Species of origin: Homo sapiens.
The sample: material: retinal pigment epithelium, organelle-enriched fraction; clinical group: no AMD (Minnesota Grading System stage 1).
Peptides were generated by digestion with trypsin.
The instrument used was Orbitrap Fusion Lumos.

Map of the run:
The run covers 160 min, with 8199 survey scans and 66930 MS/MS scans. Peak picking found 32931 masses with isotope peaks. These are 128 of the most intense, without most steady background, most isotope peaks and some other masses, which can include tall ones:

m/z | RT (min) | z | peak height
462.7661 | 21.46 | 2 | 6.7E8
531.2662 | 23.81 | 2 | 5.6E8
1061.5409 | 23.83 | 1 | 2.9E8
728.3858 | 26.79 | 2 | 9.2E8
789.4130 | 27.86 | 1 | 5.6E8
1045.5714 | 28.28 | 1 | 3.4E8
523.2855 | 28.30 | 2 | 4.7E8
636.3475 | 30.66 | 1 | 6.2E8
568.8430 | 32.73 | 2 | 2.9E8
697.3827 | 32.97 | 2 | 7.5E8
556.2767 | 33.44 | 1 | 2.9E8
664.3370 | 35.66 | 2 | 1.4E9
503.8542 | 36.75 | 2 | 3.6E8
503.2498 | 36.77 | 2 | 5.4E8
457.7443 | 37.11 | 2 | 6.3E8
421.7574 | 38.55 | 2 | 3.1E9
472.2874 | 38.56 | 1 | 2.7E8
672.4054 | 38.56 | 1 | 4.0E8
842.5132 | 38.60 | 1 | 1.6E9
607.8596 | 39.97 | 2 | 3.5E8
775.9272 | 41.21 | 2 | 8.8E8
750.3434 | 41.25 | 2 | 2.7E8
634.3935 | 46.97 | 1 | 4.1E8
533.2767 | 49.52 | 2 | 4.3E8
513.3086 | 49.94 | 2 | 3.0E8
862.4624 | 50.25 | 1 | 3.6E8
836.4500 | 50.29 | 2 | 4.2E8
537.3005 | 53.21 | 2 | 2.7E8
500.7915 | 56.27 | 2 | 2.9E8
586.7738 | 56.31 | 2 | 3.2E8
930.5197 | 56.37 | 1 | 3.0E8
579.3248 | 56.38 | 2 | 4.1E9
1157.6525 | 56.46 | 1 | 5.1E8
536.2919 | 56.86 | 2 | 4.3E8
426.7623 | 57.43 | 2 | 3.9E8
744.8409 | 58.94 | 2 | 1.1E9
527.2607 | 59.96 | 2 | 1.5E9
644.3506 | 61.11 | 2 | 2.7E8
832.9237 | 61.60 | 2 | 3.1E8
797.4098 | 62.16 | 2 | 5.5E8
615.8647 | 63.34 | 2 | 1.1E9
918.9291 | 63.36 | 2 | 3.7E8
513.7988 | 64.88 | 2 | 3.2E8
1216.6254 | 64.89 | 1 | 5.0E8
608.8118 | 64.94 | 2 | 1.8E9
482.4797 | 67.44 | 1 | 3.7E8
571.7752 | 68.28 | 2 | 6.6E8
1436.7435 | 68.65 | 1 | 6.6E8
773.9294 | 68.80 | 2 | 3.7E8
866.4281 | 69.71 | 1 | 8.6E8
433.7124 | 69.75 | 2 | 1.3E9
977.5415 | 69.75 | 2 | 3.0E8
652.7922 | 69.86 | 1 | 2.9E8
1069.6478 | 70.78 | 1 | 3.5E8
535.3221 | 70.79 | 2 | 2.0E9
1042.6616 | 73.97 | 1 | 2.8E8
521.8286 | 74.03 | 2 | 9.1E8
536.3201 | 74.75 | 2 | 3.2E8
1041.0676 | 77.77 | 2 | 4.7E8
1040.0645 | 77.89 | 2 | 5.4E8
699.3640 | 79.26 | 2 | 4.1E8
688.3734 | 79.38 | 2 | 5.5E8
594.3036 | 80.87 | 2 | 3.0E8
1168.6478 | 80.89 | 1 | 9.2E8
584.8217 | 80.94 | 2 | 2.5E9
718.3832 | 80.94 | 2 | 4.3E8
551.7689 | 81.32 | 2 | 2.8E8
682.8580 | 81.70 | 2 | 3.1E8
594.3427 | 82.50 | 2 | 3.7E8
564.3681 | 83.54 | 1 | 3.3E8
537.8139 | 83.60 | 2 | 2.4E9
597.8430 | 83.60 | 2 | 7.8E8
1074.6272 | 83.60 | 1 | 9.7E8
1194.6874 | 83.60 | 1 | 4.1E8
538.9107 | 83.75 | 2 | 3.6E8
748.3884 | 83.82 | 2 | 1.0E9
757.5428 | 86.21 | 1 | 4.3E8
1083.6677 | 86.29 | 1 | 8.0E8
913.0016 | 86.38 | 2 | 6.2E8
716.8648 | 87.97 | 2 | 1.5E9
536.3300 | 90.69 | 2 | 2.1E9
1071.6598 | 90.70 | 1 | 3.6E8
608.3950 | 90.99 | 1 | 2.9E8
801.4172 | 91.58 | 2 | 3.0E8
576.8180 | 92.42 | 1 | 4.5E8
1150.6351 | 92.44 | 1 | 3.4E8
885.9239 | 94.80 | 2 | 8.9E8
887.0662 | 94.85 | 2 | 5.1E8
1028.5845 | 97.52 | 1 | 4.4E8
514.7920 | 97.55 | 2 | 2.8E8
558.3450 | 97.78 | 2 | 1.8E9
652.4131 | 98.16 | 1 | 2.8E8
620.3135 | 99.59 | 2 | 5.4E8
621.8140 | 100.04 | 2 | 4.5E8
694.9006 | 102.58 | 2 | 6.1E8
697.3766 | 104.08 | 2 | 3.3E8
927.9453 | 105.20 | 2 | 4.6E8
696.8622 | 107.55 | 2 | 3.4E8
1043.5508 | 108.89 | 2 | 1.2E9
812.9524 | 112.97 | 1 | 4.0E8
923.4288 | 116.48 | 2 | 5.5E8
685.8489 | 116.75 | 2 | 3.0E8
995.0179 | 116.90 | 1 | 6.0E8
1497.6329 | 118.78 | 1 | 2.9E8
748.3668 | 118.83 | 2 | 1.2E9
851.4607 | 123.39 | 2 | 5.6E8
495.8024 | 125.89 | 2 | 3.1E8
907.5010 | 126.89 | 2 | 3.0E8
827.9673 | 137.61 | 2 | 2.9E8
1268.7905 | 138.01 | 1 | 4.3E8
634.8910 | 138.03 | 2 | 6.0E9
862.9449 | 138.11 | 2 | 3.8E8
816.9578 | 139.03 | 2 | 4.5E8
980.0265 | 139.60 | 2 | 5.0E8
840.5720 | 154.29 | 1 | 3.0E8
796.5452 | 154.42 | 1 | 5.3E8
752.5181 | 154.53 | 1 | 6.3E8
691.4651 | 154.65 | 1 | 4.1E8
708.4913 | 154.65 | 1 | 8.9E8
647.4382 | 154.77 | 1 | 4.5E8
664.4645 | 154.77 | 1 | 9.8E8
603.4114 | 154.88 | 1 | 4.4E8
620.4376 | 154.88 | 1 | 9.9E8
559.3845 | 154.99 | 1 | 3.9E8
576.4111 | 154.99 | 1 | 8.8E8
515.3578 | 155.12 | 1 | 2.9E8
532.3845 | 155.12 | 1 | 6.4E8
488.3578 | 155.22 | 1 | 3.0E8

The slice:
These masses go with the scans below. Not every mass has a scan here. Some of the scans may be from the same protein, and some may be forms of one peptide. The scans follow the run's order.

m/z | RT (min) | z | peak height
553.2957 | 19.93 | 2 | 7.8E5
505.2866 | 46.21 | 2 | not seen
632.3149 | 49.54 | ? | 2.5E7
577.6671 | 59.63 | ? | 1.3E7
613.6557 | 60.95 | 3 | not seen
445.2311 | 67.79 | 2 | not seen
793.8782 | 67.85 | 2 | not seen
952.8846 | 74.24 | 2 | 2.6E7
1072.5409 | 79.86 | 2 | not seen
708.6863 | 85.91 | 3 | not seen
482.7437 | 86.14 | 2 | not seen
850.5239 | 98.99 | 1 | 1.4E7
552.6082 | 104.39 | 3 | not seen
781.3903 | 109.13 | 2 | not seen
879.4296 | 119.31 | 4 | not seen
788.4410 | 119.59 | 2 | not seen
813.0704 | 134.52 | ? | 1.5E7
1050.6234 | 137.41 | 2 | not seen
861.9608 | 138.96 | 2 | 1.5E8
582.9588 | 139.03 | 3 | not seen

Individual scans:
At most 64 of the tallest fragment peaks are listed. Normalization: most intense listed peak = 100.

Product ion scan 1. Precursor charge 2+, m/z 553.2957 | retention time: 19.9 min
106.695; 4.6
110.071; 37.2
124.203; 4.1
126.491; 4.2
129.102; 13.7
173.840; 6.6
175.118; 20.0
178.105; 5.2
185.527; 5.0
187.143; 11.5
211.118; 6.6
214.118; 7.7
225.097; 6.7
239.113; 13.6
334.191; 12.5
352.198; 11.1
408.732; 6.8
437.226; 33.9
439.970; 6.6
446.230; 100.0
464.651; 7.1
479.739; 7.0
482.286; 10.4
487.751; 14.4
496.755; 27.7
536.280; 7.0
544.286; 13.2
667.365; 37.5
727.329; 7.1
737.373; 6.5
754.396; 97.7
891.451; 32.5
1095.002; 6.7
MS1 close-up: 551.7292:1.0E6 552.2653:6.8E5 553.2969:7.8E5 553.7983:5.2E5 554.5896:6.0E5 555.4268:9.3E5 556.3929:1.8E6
Labelled peaks:
y1 +R 175.118
y4 +GHL 482.286
y6 +NA 667.365
y7 +S 754.396
y8 +H 891.451
y8(2+) 446.230
y9(2+) +T 496.755
b3 +ITH 352.198
y7-NH3 737.373
y8-H2O(2+) 437.226
y9-H2O(2+) 487.751
a2 187.143
precursor-H2O(2+) 544.286
internal TH-CO 211.118
internal HS 225.097
internal TH 239.113
immonium H 110.071
Interpretation: ITHSNAGHLR, 99%
Source protein: G-protein-signaling modulator 1 (GPSM1, Q86YR5)

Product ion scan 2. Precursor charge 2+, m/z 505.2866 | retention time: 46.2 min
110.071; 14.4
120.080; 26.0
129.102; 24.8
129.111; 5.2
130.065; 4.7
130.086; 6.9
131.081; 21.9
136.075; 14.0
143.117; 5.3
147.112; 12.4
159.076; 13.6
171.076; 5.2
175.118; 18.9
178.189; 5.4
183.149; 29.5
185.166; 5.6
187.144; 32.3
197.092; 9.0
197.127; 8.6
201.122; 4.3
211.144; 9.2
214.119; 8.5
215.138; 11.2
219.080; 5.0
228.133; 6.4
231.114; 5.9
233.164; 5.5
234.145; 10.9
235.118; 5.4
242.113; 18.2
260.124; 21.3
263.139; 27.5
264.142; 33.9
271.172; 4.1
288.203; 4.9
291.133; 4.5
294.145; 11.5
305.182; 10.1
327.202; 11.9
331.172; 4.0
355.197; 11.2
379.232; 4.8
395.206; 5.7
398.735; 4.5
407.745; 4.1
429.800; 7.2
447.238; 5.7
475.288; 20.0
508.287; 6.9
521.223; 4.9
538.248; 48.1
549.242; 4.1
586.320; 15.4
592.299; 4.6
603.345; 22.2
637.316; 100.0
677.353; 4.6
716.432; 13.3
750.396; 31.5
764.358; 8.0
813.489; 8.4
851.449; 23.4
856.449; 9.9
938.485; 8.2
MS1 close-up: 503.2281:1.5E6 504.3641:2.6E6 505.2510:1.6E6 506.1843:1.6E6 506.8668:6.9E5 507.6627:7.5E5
Labelled peaks:
y1 +K 147.112
y2 +S 234.145
y3 +A 305.182
y5 +GL 475.288
y6 +Q 603.345
y7 +I 716.432
y8 +P 813.489
b2 +VN(-nh3) 197.092
b3 +P 294.145
y1-H2O 129.102
y1-NH3 130.086
y6-NH3 586.320
y8-NH3(2+) 398.735
y9-NH3(2+) 447.238
Interpretation: VN(-nh3)PIQGLASK, 70%
Source protein: Cytochrome c oxidase subunit 4 isoform 1, mitochondrial (COX4I1, P13073), if the peptide is right

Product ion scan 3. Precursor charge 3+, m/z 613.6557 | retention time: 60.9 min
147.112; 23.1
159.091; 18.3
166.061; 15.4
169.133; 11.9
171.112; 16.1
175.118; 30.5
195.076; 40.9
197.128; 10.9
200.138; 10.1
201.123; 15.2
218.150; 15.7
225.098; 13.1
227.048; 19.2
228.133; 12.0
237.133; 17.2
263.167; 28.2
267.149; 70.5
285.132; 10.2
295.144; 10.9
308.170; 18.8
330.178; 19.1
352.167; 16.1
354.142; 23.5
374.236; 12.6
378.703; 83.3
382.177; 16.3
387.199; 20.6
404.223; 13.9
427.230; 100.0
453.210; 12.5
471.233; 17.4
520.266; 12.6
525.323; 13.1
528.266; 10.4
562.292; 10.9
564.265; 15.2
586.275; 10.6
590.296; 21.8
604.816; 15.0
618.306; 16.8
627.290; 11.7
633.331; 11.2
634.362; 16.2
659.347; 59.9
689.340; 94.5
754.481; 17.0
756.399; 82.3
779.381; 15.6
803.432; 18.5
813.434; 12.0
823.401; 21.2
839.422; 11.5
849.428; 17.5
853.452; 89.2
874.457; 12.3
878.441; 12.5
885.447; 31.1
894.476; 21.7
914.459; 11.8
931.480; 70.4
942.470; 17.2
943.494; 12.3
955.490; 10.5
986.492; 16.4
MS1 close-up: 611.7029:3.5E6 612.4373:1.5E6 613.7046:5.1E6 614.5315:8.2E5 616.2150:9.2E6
Labelled peaks:
y1 +R 175.118
y6 562.292
y7 +P 659.347
y7(2+) 330.178
y8 +P 756.399
y8(2+) 378.703
y9 +P 853.452
y9(2+) 427.230
b2 +VH 237.133
b3 +A 308.170
b4 +Y 471.233
b5 +F 618.306
b6 +A 689.340
b8 +PV 885.447
b9 +T 986.492
internal PV-CO 169.133
internal PV 197.128
internal VT 201.123
internal AYF 382.177
internal AYFA 453.210
Interpretation: VHAYFAPVTPPPSVGGSR, 99%
Source protein: F-box/LRR-repeat protein 20 (FBXL20, Q96IG2)

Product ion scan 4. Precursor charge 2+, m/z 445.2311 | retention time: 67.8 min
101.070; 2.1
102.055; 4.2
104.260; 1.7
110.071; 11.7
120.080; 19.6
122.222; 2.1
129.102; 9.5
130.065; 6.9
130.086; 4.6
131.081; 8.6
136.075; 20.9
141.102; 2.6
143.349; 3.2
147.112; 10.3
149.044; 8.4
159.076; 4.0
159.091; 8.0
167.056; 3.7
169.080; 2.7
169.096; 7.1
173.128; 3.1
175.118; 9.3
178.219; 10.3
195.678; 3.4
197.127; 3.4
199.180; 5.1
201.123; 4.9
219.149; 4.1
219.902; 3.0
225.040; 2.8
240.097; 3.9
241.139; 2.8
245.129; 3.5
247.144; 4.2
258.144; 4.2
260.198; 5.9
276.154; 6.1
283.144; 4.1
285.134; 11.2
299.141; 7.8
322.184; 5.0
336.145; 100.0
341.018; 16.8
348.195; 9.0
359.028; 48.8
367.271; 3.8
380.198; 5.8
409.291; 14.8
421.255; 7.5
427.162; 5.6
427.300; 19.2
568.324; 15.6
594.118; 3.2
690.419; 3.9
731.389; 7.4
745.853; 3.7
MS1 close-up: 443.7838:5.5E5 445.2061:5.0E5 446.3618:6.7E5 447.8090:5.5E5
Labelled peaks:
y1 +R 175.118
y2 +F 322.184
y3 +V 421.255
y4 +F 568.324
y5 +Y 731.389
b2 +SA 159.076
y4-NH3(2+) 276.154
a2 131.081
immonium F 120.080
immonium Y 136.075
Interpretation: SAYFVFR, 95%
Source protein: Plexin-B3 (PLXNB3, Q9ULL4)

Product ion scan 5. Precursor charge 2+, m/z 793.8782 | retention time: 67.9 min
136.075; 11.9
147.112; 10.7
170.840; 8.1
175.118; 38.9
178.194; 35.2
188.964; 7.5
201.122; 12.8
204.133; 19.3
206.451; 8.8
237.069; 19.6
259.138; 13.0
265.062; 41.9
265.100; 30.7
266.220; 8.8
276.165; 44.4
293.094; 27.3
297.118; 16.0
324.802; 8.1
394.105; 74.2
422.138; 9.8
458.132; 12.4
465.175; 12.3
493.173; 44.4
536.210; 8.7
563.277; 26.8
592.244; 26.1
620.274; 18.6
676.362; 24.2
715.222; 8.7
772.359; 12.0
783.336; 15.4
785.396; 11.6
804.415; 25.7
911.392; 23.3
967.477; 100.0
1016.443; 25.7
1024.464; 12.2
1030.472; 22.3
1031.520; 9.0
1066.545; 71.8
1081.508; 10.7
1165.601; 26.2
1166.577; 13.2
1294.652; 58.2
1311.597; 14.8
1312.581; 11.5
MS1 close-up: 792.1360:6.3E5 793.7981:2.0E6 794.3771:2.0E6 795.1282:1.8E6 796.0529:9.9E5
Labelled peaks: none
Interpretation: no reliable match

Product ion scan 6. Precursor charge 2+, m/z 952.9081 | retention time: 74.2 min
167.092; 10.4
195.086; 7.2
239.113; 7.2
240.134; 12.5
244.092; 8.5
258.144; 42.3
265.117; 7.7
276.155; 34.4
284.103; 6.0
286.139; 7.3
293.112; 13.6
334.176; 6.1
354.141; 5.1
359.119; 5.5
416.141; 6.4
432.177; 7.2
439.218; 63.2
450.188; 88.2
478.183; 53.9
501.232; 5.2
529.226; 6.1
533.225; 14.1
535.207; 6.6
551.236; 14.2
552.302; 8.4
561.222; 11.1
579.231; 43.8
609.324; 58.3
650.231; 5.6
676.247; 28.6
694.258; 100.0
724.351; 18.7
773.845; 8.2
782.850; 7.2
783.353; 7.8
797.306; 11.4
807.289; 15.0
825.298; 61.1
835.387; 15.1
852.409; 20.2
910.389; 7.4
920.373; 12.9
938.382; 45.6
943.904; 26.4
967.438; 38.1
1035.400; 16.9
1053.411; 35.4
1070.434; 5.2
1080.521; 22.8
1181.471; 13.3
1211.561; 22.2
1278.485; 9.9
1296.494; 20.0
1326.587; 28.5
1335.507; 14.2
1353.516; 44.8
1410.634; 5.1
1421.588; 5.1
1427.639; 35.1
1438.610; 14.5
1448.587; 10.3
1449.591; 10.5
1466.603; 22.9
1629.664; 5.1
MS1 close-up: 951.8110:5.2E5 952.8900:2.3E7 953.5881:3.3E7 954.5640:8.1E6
Labelled peaks:
y2 +EK 276.155
y3 +Y 439.218
y4 +L 552.302
y5 +G 609.324
y6 +D 724.351
y7 +Q 852.409
y8 +D 967.438
y9 +I 1080.521
y10 +M 1211.561
y11 +D 1326.587
y12 +T 1427.639
y13(2+) +H 782.850
b2 +WN(-nh3) 284.103
b4 +GH 478.183
b5 +T 579.231
b6 +D 694.258
b7 +M 825.298
b8 +I 938.382
b9 +D 1053.411
b10 +Q 1181.471
b11 +D 1296.494
b12 +G 1353.516
b13 +L 1466.603
b14 +Y 1629.664
y2-H2O 258.144
y7-NH3 835.387
y13-H2O(2+) 773.845
b5-H2O 561.222
b6-H2O 676.247
b7-H2O 807.289
b8-H2O 920.373
b9-H2O 1035.400
b11-H2O 1278.485
b12-H2O 1335.507
b13-H2O 1448.587
a4 450.188
a5 551.236
a7 797.306
a8 910.389
a13 1438.610
precursor-H2O(2+) 943.904
internal GH-CO 167.092
internal GH 195.086
internal HT 239.113
internal DQ 244.092
internal YE-CO 265.117
internal DGL 286.139
internal YE 293.112
internal GLY 334.176
internal HTD 354.141
internal DQD 359.119
internal DQDG 416.141
y13(2+) M+1 783.353
b13-H2O M+1 1449.591
Interpretation: WN(-nh3)GHTDMIDQDGLYEK, 70%
Source protein: Prenylcysteine oxidase 1 (PCYOX1, Q9UHG3), if the peptide is right

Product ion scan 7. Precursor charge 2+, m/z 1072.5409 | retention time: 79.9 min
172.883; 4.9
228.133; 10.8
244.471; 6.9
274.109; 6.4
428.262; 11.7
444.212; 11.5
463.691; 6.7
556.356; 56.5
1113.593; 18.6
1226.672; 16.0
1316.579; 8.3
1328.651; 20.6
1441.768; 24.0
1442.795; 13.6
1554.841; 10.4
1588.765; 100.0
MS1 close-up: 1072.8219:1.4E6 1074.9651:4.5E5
Labelled peaks:
y15 1588.765
b3 +VAG 228.133
b6 +KTV 556.356
Interpretation: VAGKTVLTSSSPSAM(ox)TLSYLD, 60%
Source protein: Isoform 6 of Protocadherin-11 X-linked (PCDH11X, Q9BZA7-6), if the peptide is right

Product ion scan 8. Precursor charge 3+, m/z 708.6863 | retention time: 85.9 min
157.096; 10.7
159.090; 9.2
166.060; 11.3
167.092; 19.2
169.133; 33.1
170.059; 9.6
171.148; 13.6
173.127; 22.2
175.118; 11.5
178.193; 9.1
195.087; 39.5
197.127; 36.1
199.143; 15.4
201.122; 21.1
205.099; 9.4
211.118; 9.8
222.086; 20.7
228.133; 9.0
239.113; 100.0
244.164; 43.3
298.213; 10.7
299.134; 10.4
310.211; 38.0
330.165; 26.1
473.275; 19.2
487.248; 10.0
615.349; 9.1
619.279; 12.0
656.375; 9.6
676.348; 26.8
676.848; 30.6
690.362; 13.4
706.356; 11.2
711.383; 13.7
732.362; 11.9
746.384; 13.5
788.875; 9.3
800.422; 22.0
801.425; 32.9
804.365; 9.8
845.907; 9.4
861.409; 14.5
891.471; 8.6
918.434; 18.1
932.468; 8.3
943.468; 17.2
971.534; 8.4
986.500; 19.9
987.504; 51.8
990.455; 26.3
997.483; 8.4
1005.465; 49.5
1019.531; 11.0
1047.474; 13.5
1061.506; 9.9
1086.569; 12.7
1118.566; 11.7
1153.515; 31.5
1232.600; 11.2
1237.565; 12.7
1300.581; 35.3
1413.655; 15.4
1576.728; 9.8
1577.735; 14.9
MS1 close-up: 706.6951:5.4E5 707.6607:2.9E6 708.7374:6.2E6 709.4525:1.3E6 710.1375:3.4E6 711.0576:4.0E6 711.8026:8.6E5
Labelled peaks:
y2 +PK 244.164
y4 +EN 487.248
y5 +K 615.349
y6 +M 746.384
y7 +D 861.409
y8 +E 990.455
y9 +Y 1153.515
y10 +F 1300.581
y11 +L 1413.655
y12 +Y 1576.728
y12(2+) 788.875
y15(2+) +PVL 943.468
b2 +TH 239.113
b6 711.383
b8 +LF 971.534
a2 211.118
internal PVL 310.211
internal PVLY 473.275
y12 M+1 1577.735
Interpretation: THPVLYLFYEDMKENPK, 99%
Source protein: Sulfotransferase 1A1 (SULT1A1, P50225) (or a close relative)

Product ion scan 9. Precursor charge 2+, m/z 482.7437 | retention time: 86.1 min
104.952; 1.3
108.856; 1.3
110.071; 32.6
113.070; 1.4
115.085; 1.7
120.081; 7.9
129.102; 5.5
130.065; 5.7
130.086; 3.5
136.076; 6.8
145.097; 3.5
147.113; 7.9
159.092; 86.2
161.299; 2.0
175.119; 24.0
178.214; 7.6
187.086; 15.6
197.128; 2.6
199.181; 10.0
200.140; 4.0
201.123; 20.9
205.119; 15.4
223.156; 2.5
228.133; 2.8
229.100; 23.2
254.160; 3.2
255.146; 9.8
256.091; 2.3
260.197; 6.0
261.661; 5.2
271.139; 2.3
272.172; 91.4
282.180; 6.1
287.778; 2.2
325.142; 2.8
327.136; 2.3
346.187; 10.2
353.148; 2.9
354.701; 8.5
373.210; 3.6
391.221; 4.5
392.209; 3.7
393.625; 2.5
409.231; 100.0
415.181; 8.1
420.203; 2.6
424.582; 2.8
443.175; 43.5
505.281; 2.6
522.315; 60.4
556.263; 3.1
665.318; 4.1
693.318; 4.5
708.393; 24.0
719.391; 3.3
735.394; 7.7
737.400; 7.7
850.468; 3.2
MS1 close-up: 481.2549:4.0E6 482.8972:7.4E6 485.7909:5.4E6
Labelled peaks:
y1 +R 175.119
y2 +P 272.172
y3 +H 409.231
y4 +I 522.315
y4(2+) 261.661
y5 +W 708.393
y5(2+) 354.701
b3 +C(pyrocam)LW 443.175
b4 +I 556.263
b5 +H 693.318
y2-H2O 254.160
y2-NH3 255.146
y3-H2O 391.221
y5-NH3(2+) 346.187
a2 229.100
a3 415.181
immonium H 110.071
immonium W 159.092
Interpretation: C(pyrocam)LWIHPR, 75%
Source protein: Oxysterol-binding protein-related protein 8 (OSBPL8, Q9BZF1), if the peptide is right

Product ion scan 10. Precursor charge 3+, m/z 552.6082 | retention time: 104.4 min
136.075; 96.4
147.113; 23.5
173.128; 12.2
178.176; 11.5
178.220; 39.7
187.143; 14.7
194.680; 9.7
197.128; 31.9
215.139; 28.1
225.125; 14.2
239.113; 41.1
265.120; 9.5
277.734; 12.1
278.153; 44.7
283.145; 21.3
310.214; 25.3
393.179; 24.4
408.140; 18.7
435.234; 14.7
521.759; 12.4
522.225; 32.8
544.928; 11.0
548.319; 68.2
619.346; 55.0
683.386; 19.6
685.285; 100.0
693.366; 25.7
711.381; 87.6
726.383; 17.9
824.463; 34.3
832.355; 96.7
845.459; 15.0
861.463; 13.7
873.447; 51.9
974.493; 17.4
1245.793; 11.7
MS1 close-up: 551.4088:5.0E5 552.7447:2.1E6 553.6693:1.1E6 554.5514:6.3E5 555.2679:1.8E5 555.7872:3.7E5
Relative to scan 8, this peptide measures about 468.23 Da lighter. The peaks in common include scan 8's b2 and b6. Shifted by that mass: scan 8's y5 to 147.113 (y1 here), y6 to 278.153 (y2 here), y7 to 393.179 (y3 here), y8 to 522.225 (y4 here), y9 to 685.285 (y5 here).
Labelled peaks:
y1 +K 147.113
y2 +M 278.153
y3 +D 393.179
y4 +E 522.225
y5 +Y 685.285
y6 +F 832.355
b2 +TH 239.113
b4 +PV 435.234
b5 +L 548.319
b6 +Y 711.381
b7 +L 824.463
b6-H2O 693.366
a6 683.386
internal PV 197.128
internal PVL 310.214
internal YED 408.140
immonium Y 136.075
Interpretation: THPVLYLFYEDMK, 99%
Source protein: Sulfotransferase 1A1 (SULT1A1, P50225) (or a close relative)

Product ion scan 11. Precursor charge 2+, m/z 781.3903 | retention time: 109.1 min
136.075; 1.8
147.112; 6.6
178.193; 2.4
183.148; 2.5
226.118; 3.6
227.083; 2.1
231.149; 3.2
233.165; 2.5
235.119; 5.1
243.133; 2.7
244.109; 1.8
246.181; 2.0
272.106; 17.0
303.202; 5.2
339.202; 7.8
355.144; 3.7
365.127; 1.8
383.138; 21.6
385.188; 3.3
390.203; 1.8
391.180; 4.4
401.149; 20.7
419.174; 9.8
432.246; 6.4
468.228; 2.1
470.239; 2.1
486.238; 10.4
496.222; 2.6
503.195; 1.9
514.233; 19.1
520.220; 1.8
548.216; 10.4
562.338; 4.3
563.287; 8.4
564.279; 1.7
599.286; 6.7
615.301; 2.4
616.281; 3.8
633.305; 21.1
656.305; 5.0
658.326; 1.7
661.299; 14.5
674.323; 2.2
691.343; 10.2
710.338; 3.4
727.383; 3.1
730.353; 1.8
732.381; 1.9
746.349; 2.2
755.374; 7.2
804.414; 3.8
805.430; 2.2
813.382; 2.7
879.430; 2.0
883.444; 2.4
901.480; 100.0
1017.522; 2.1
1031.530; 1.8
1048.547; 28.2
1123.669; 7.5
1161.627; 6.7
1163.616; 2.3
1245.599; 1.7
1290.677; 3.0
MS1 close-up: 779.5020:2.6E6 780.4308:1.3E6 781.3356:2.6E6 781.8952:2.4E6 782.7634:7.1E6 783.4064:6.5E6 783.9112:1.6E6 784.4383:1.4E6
Labelled peaks:
y1 +K 147.112
y2 +V 246.181
y3 +G 303.202
y4 +E 432.246
y5 +M 563.287
y6 +Q 691.343
y8 +PI 901.480
y9 +F 1048.547
y10 +L 1161.627
y11 +E 1290.677
b2 +C(pyrocam)K 272.106
b3 +E 401.149
b4 +L 514.233
b5 +F 661.299
y6-NH3 674.323
y9-NH3 1031.530
b3-H2O 383.138
b4-H2O 496.222
a2 244.109
a4 486.238
a5 633.305
internal EL 243.133
internal PIQ 339.202
internal ELF 390.203
internal PIQM 470.239
internal PIQME 599.286
internal PIQMEG 656.305
Interpretation: C(pyrocam)KELFPIQMEGVK, 75%
Source protein: Mitochondrial import receptor subunit TOM40 homolog (TOMM40, O96008), if the peptide is right

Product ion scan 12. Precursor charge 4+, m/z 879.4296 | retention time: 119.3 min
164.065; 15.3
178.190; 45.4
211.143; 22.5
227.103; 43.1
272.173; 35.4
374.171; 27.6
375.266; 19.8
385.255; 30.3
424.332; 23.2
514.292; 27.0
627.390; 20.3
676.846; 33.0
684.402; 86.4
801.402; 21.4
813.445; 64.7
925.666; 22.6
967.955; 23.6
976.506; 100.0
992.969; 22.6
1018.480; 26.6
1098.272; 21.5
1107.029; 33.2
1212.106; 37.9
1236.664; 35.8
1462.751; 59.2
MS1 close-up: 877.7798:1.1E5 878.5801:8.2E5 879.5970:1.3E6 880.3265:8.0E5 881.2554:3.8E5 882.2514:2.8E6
Labelled peaks:
y2 +PR 272.173
y3 +L 385.255
y4 +E 514.292
y5 +L 627.390
y6 +G 684.402
y7 +E 813.445
y8 +Y 976.506
y10 +FL 1236.664
y12 +PE 1462.751
b16(2+) 801.402
b19-NH3(2+) 1018.480
internal LP 211.143
internal PE 227.103
internal PEF 374.171
Interpretation: VASTTATALKEEDGQVYC(cam)QPEFLYEGLELPR, 90%
Source protein: Beta,beta-carotene 15,15'-dioxygenase (BCO1, Q9HAY6)

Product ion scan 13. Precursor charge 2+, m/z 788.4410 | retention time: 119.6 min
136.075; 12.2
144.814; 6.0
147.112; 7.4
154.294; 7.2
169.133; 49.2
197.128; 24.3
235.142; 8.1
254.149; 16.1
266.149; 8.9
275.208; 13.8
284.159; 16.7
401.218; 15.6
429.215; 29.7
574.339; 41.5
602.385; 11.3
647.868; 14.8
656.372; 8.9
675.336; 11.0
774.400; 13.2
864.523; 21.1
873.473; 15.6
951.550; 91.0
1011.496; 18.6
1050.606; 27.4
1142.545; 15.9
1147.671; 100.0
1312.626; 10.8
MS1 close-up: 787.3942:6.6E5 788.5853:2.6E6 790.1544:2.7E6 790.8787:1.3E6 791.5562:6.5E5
Labelled peaks:
y1 +K 147.112
y2 +K 275.208
y5 +EVV 602.385
y7 +YV 864.523
y8 +S 951.550
y9 +V 1050.606
y10 +P 1147.671
y10(2+) 574.339
y11(2+) +F 647.868
b4 429.215
a3 254.149
a4 401.218
internal PV-CO 169.133
internal PV 197.128
internal PVS-H2O 266.149
internal PVS 284.159
internal PVSYVE 675.336
immonium Y 136.075
Interpretation: (pyro)-QGIFPVSYVEVVKK, 99%
Source protein: Sorbin and SH3 domain-containing protein 2 (SORBS2, O94875)

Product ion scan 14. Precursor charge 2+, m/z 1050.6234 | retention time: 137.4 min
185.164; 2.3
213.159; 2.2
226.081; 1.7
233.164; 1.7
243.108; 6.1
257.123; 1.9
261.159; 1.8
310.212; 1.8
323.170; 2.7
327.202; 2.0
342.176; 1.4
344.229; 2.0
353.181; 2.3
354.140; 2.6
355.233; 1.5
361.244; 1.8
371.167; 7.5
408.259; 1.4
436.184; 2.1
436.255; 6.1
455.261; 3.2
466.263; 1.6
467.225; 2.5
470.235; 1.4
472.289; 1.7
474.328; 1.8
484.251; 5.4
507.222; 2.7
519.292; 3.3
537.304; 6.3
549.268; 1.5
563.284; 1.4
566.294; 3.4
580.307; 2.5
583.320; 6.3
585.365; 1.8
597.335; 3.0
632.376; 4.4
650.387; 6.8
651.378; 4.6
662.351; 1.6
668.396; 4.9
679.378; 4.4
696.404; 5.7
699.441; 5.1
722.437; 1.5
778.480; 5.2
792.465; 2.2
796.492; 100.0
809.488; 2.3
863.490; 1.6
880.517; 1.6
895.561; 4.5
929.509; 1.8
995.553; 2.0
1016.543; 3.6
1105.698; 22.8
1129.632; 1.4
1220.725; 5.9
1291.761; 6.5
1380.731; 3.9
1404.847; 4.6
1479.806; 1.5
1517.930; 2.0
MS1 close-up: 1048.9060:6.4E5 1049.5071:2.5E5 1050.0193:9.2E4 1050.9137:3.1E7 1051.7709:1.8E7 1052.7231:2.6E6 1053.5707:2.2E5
Labelled peaks:
y3 +TIK 361.244
y4 +L 474.328
y6 +PQ 699.441
y7 +P 796.492
y8 +V 895.561
y10 +PL 1105.698
y11 +D 1220.725
y12 +A 1291.761
y13 +L 1404.847
y14 +L 1517.930
b2 +LV 213.159
b3 +N 327.202
b4 +Q 455.261
b5 +Q 583.320
b6 +L 696.404
b7 +L 809.488
b8 +A 880.517
b9 +D 995.553
y5-NH3 585.365
y7-H2O 778.480
b5-NH3 566.294
b6-NH3 679.378
b7-NH3 792.465
b8-NH3 863.490
a2 185.164
internal NQ 243.108
internal QQ 257.123
internal PLV 310.212
internal PPQ 323.170
internal VNQ 342.176
internal QLL 355.233
internal NQQ 371.167
internal PPQL 436.255
internal VNQQ 470.235
internal NQQL 484.251
internal PPQLT 537.304
internal PLVPPQ 632.376
internal PPQLTI 650.387
Interpretation: LVNQQLLADPLVPPQLTIK, 99%
Source protein: NADH-ubiquinone oxidoreductase 75 kDa subunit, mitochondrial (NDUFS1, P28331)
Apparently also in the isolation window: FIFTLVGGHISPLLVAC(cam)EK, 2+, precursor 1051.08. Ions: b2 261.159, y3 436.184, y4 507.222, y8 929.509, y9 1016.543, y10 1129.632, y13 1380.731, y14 1479.806

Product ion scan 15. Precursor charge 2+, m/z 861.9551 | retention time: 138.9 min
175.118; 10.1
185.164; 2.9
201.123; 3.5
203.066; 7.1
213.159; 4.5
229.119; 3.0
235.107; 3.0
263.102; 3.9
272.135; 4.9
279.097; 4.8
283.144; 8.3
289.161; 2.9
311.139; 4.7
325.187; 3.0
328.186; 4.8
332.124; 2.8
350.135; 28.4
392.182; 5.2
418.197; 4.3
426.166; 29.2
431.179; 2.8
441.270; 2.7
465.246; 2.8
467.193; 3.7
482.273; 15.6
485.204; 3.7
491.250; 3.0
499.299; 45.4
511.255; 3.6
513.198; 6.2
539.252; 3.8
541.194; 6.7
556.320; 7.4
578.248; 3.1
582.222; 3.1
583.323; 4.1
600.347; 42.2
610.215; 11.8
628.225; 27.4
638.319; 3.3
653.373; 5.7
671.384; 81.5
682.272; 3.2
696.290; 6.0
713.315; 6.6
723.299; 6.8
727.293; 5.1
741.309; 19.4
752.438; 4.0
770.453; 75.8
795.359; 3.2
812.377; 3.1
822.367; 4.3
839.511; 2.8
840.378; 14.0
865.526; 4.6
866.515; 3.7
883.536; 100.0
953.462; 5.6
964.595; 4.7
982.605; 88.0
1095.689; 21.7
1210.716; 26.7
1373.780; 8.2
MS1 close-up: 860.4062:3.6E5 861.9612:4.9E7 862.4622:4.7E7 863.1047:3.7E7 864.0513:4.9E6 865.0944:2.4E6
Labelled peaks:
y1 +R 175.118
y2 +N 289.161
y4 +PL 499.299
y5 +T 600.347
y6 +A 671.384
y7 +V 770.453
y8 +L 883.536
y9 +V 982.605
y10 +I 1095.689
y11 +D 1210.716
y12 +Y 1373.780
b2 +SD 203.066
b3 +F 350.135
b4 +Y 513.198
b5 +D 628.225
b6 +I 741.309
b7 +V 840.378
b8 +L 953.462
y2-NH3 272.135
y4-NH3 482.273
y5-NH3 583.323
y6-H2O 653.373
y7-H2O 752.438
y8-H2O 865.526
y8-NH3 866.515
y9-H2O 964.595
b3-H2O 332.124
b5-H2O 610.215
b6-H2O 723.299
b7-H2O 822.367
a4 485.204
a6 713.315
a7 812.377
internal IV-CO 185.164
internal DI-CO 201.123
internal IV 213.159
internal DI 229.119
internal DF-CO 235.107
internal DF 263.102
internal YD 279.097
internal FY-CO 283.144
internal FY 311.139
internal PLN 325.187
internal DIV 328.186
internal YDI 392.182
internal DFY 426.166
internal DIVL 441.270
internal YDIV 491.250
internal FYDI 539.252
internal DFYD 541.194
Interpretation: SDFYDIVLVATPLNR, 99%
Source protein: Prenylcysteine oxidase 1 (PCYOX1, Q9UHG3)

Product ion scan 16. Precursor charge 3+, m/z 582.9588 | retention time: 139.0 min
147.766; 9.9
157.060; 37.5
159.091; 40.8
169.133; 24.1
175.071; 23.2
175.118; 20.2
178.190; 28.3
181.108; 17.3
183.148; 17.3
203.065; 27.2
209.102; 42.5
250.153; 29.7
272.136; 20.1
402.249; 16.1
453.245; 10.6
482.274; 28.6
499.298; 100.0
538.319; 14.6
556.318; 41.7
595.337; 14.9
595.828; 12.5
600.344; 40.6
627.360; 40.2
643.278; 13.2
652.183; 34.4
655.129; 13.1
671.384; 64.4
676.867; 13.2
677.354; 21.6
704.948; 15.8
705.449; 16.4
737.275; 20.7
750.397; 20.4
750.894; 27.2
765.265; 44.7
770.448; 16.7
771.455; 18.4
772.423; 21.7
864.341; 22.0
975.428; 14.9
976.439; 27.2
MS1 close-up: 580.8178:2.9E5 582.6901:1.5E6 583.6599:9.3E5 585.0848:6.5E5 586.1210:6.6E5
Compared with scan 15, this peptide measures about 23.96 Da heavier. The peaks in common include that scan's b2, y1, y4, y5, y6 and y7. Shifted by that mass: scan 15's b5 to 652.183, b6 to 765.265, b7 to 864.341.
Labelled peaks:
y1 +R 175.118
y3 +LN 402.249
y4 +P 499.298
y4(2+) 250.153
y5 +T 600.344
y6 +A 671.384
y7 +V 770.448
b2 +SD 203.065
b5 +FYD(al) 652.183
b6 +I 765.265
b7 +V 864.341
y2-NH3 272.136
y4-NH3 482.274
a2 175.071
a6 737.275
Interpretation: SDFYDIVLVATPLNR, carrying an aluminium ion in place of three protons (+23.958 Da) at an undetermined site, 90%
Source protein: Prenylcysteine oxidase 1 (PCYOX1, Q9UHG3)

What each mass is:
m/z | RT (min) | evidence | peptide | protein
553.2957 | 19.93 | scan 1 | ITHSNAGHLR | GPSM1
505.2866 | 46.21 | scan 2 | VN(-nh3)PIQGLASK (uncertain) | COX4I1, if the peptide is right
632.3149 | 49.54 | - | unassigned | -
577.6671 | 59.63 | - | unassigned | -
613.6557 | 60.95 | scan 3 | VHAYFAPVTPPPSVGGSR | FBXL20
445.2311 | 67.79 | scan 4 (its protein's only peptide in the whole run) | SAYFVFR | PLXNB3 (rests on one peptide)
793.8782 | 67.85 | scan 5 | unassigned | -
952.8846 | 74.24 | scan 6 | WN(-nh3)GHTDMIDQDGLYEK (uncertain) | PCYOX1, if the peptide is right
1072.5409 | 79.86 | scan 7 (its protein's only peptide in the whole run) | VAGKTVLTSSSPSAM(ox)TLSYLD (uncertain) | PCDH11X, if the peptide is right (rests on one peptide)
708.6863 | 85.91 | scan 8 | THPVLYLFYEDMKENPK | SULT1A1 (or a close relative)
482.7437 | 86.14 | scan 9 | C(pyrocam)LWIHPR (uncertain) | OSBPL8, if the peptide is right
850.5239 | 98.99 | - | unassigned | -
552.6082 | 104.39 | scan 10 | THPVLYLFYEDMK | SULT1A1 (or a close relative)
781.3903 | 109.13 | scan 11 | C(pyrocam)KELFPIQMEGVK (uncertain) | TOMM40, if the peptide is right
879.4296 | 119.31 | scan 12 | VASTTATALKEEDGQVYC(cam)QPEFLYEGLELPR | BCO1
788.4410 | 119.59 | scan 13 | (pyro)-QGIFPVSYVEVVKK | SORBS2
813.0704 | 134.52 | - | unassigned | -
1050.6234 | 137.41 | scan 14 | LVNQQLLADPLVPPQLTIK | NDUFS1
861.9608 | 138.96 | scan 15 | SDFYDIVLVATPLNR | PCYOX1
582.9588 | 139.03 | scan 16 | SDFYDIVLVATPLNR with an aluminium ion in place of three protons (+23.958 Da); the site is not settled | PCYOX1

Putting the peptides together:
- Scans 8 and 10: 2 peptides of Sulfotransferase 1A1 (SULT1A1, P50225). These scans cover residues 185-201 of its 295 residues. Each could also come from a close relative.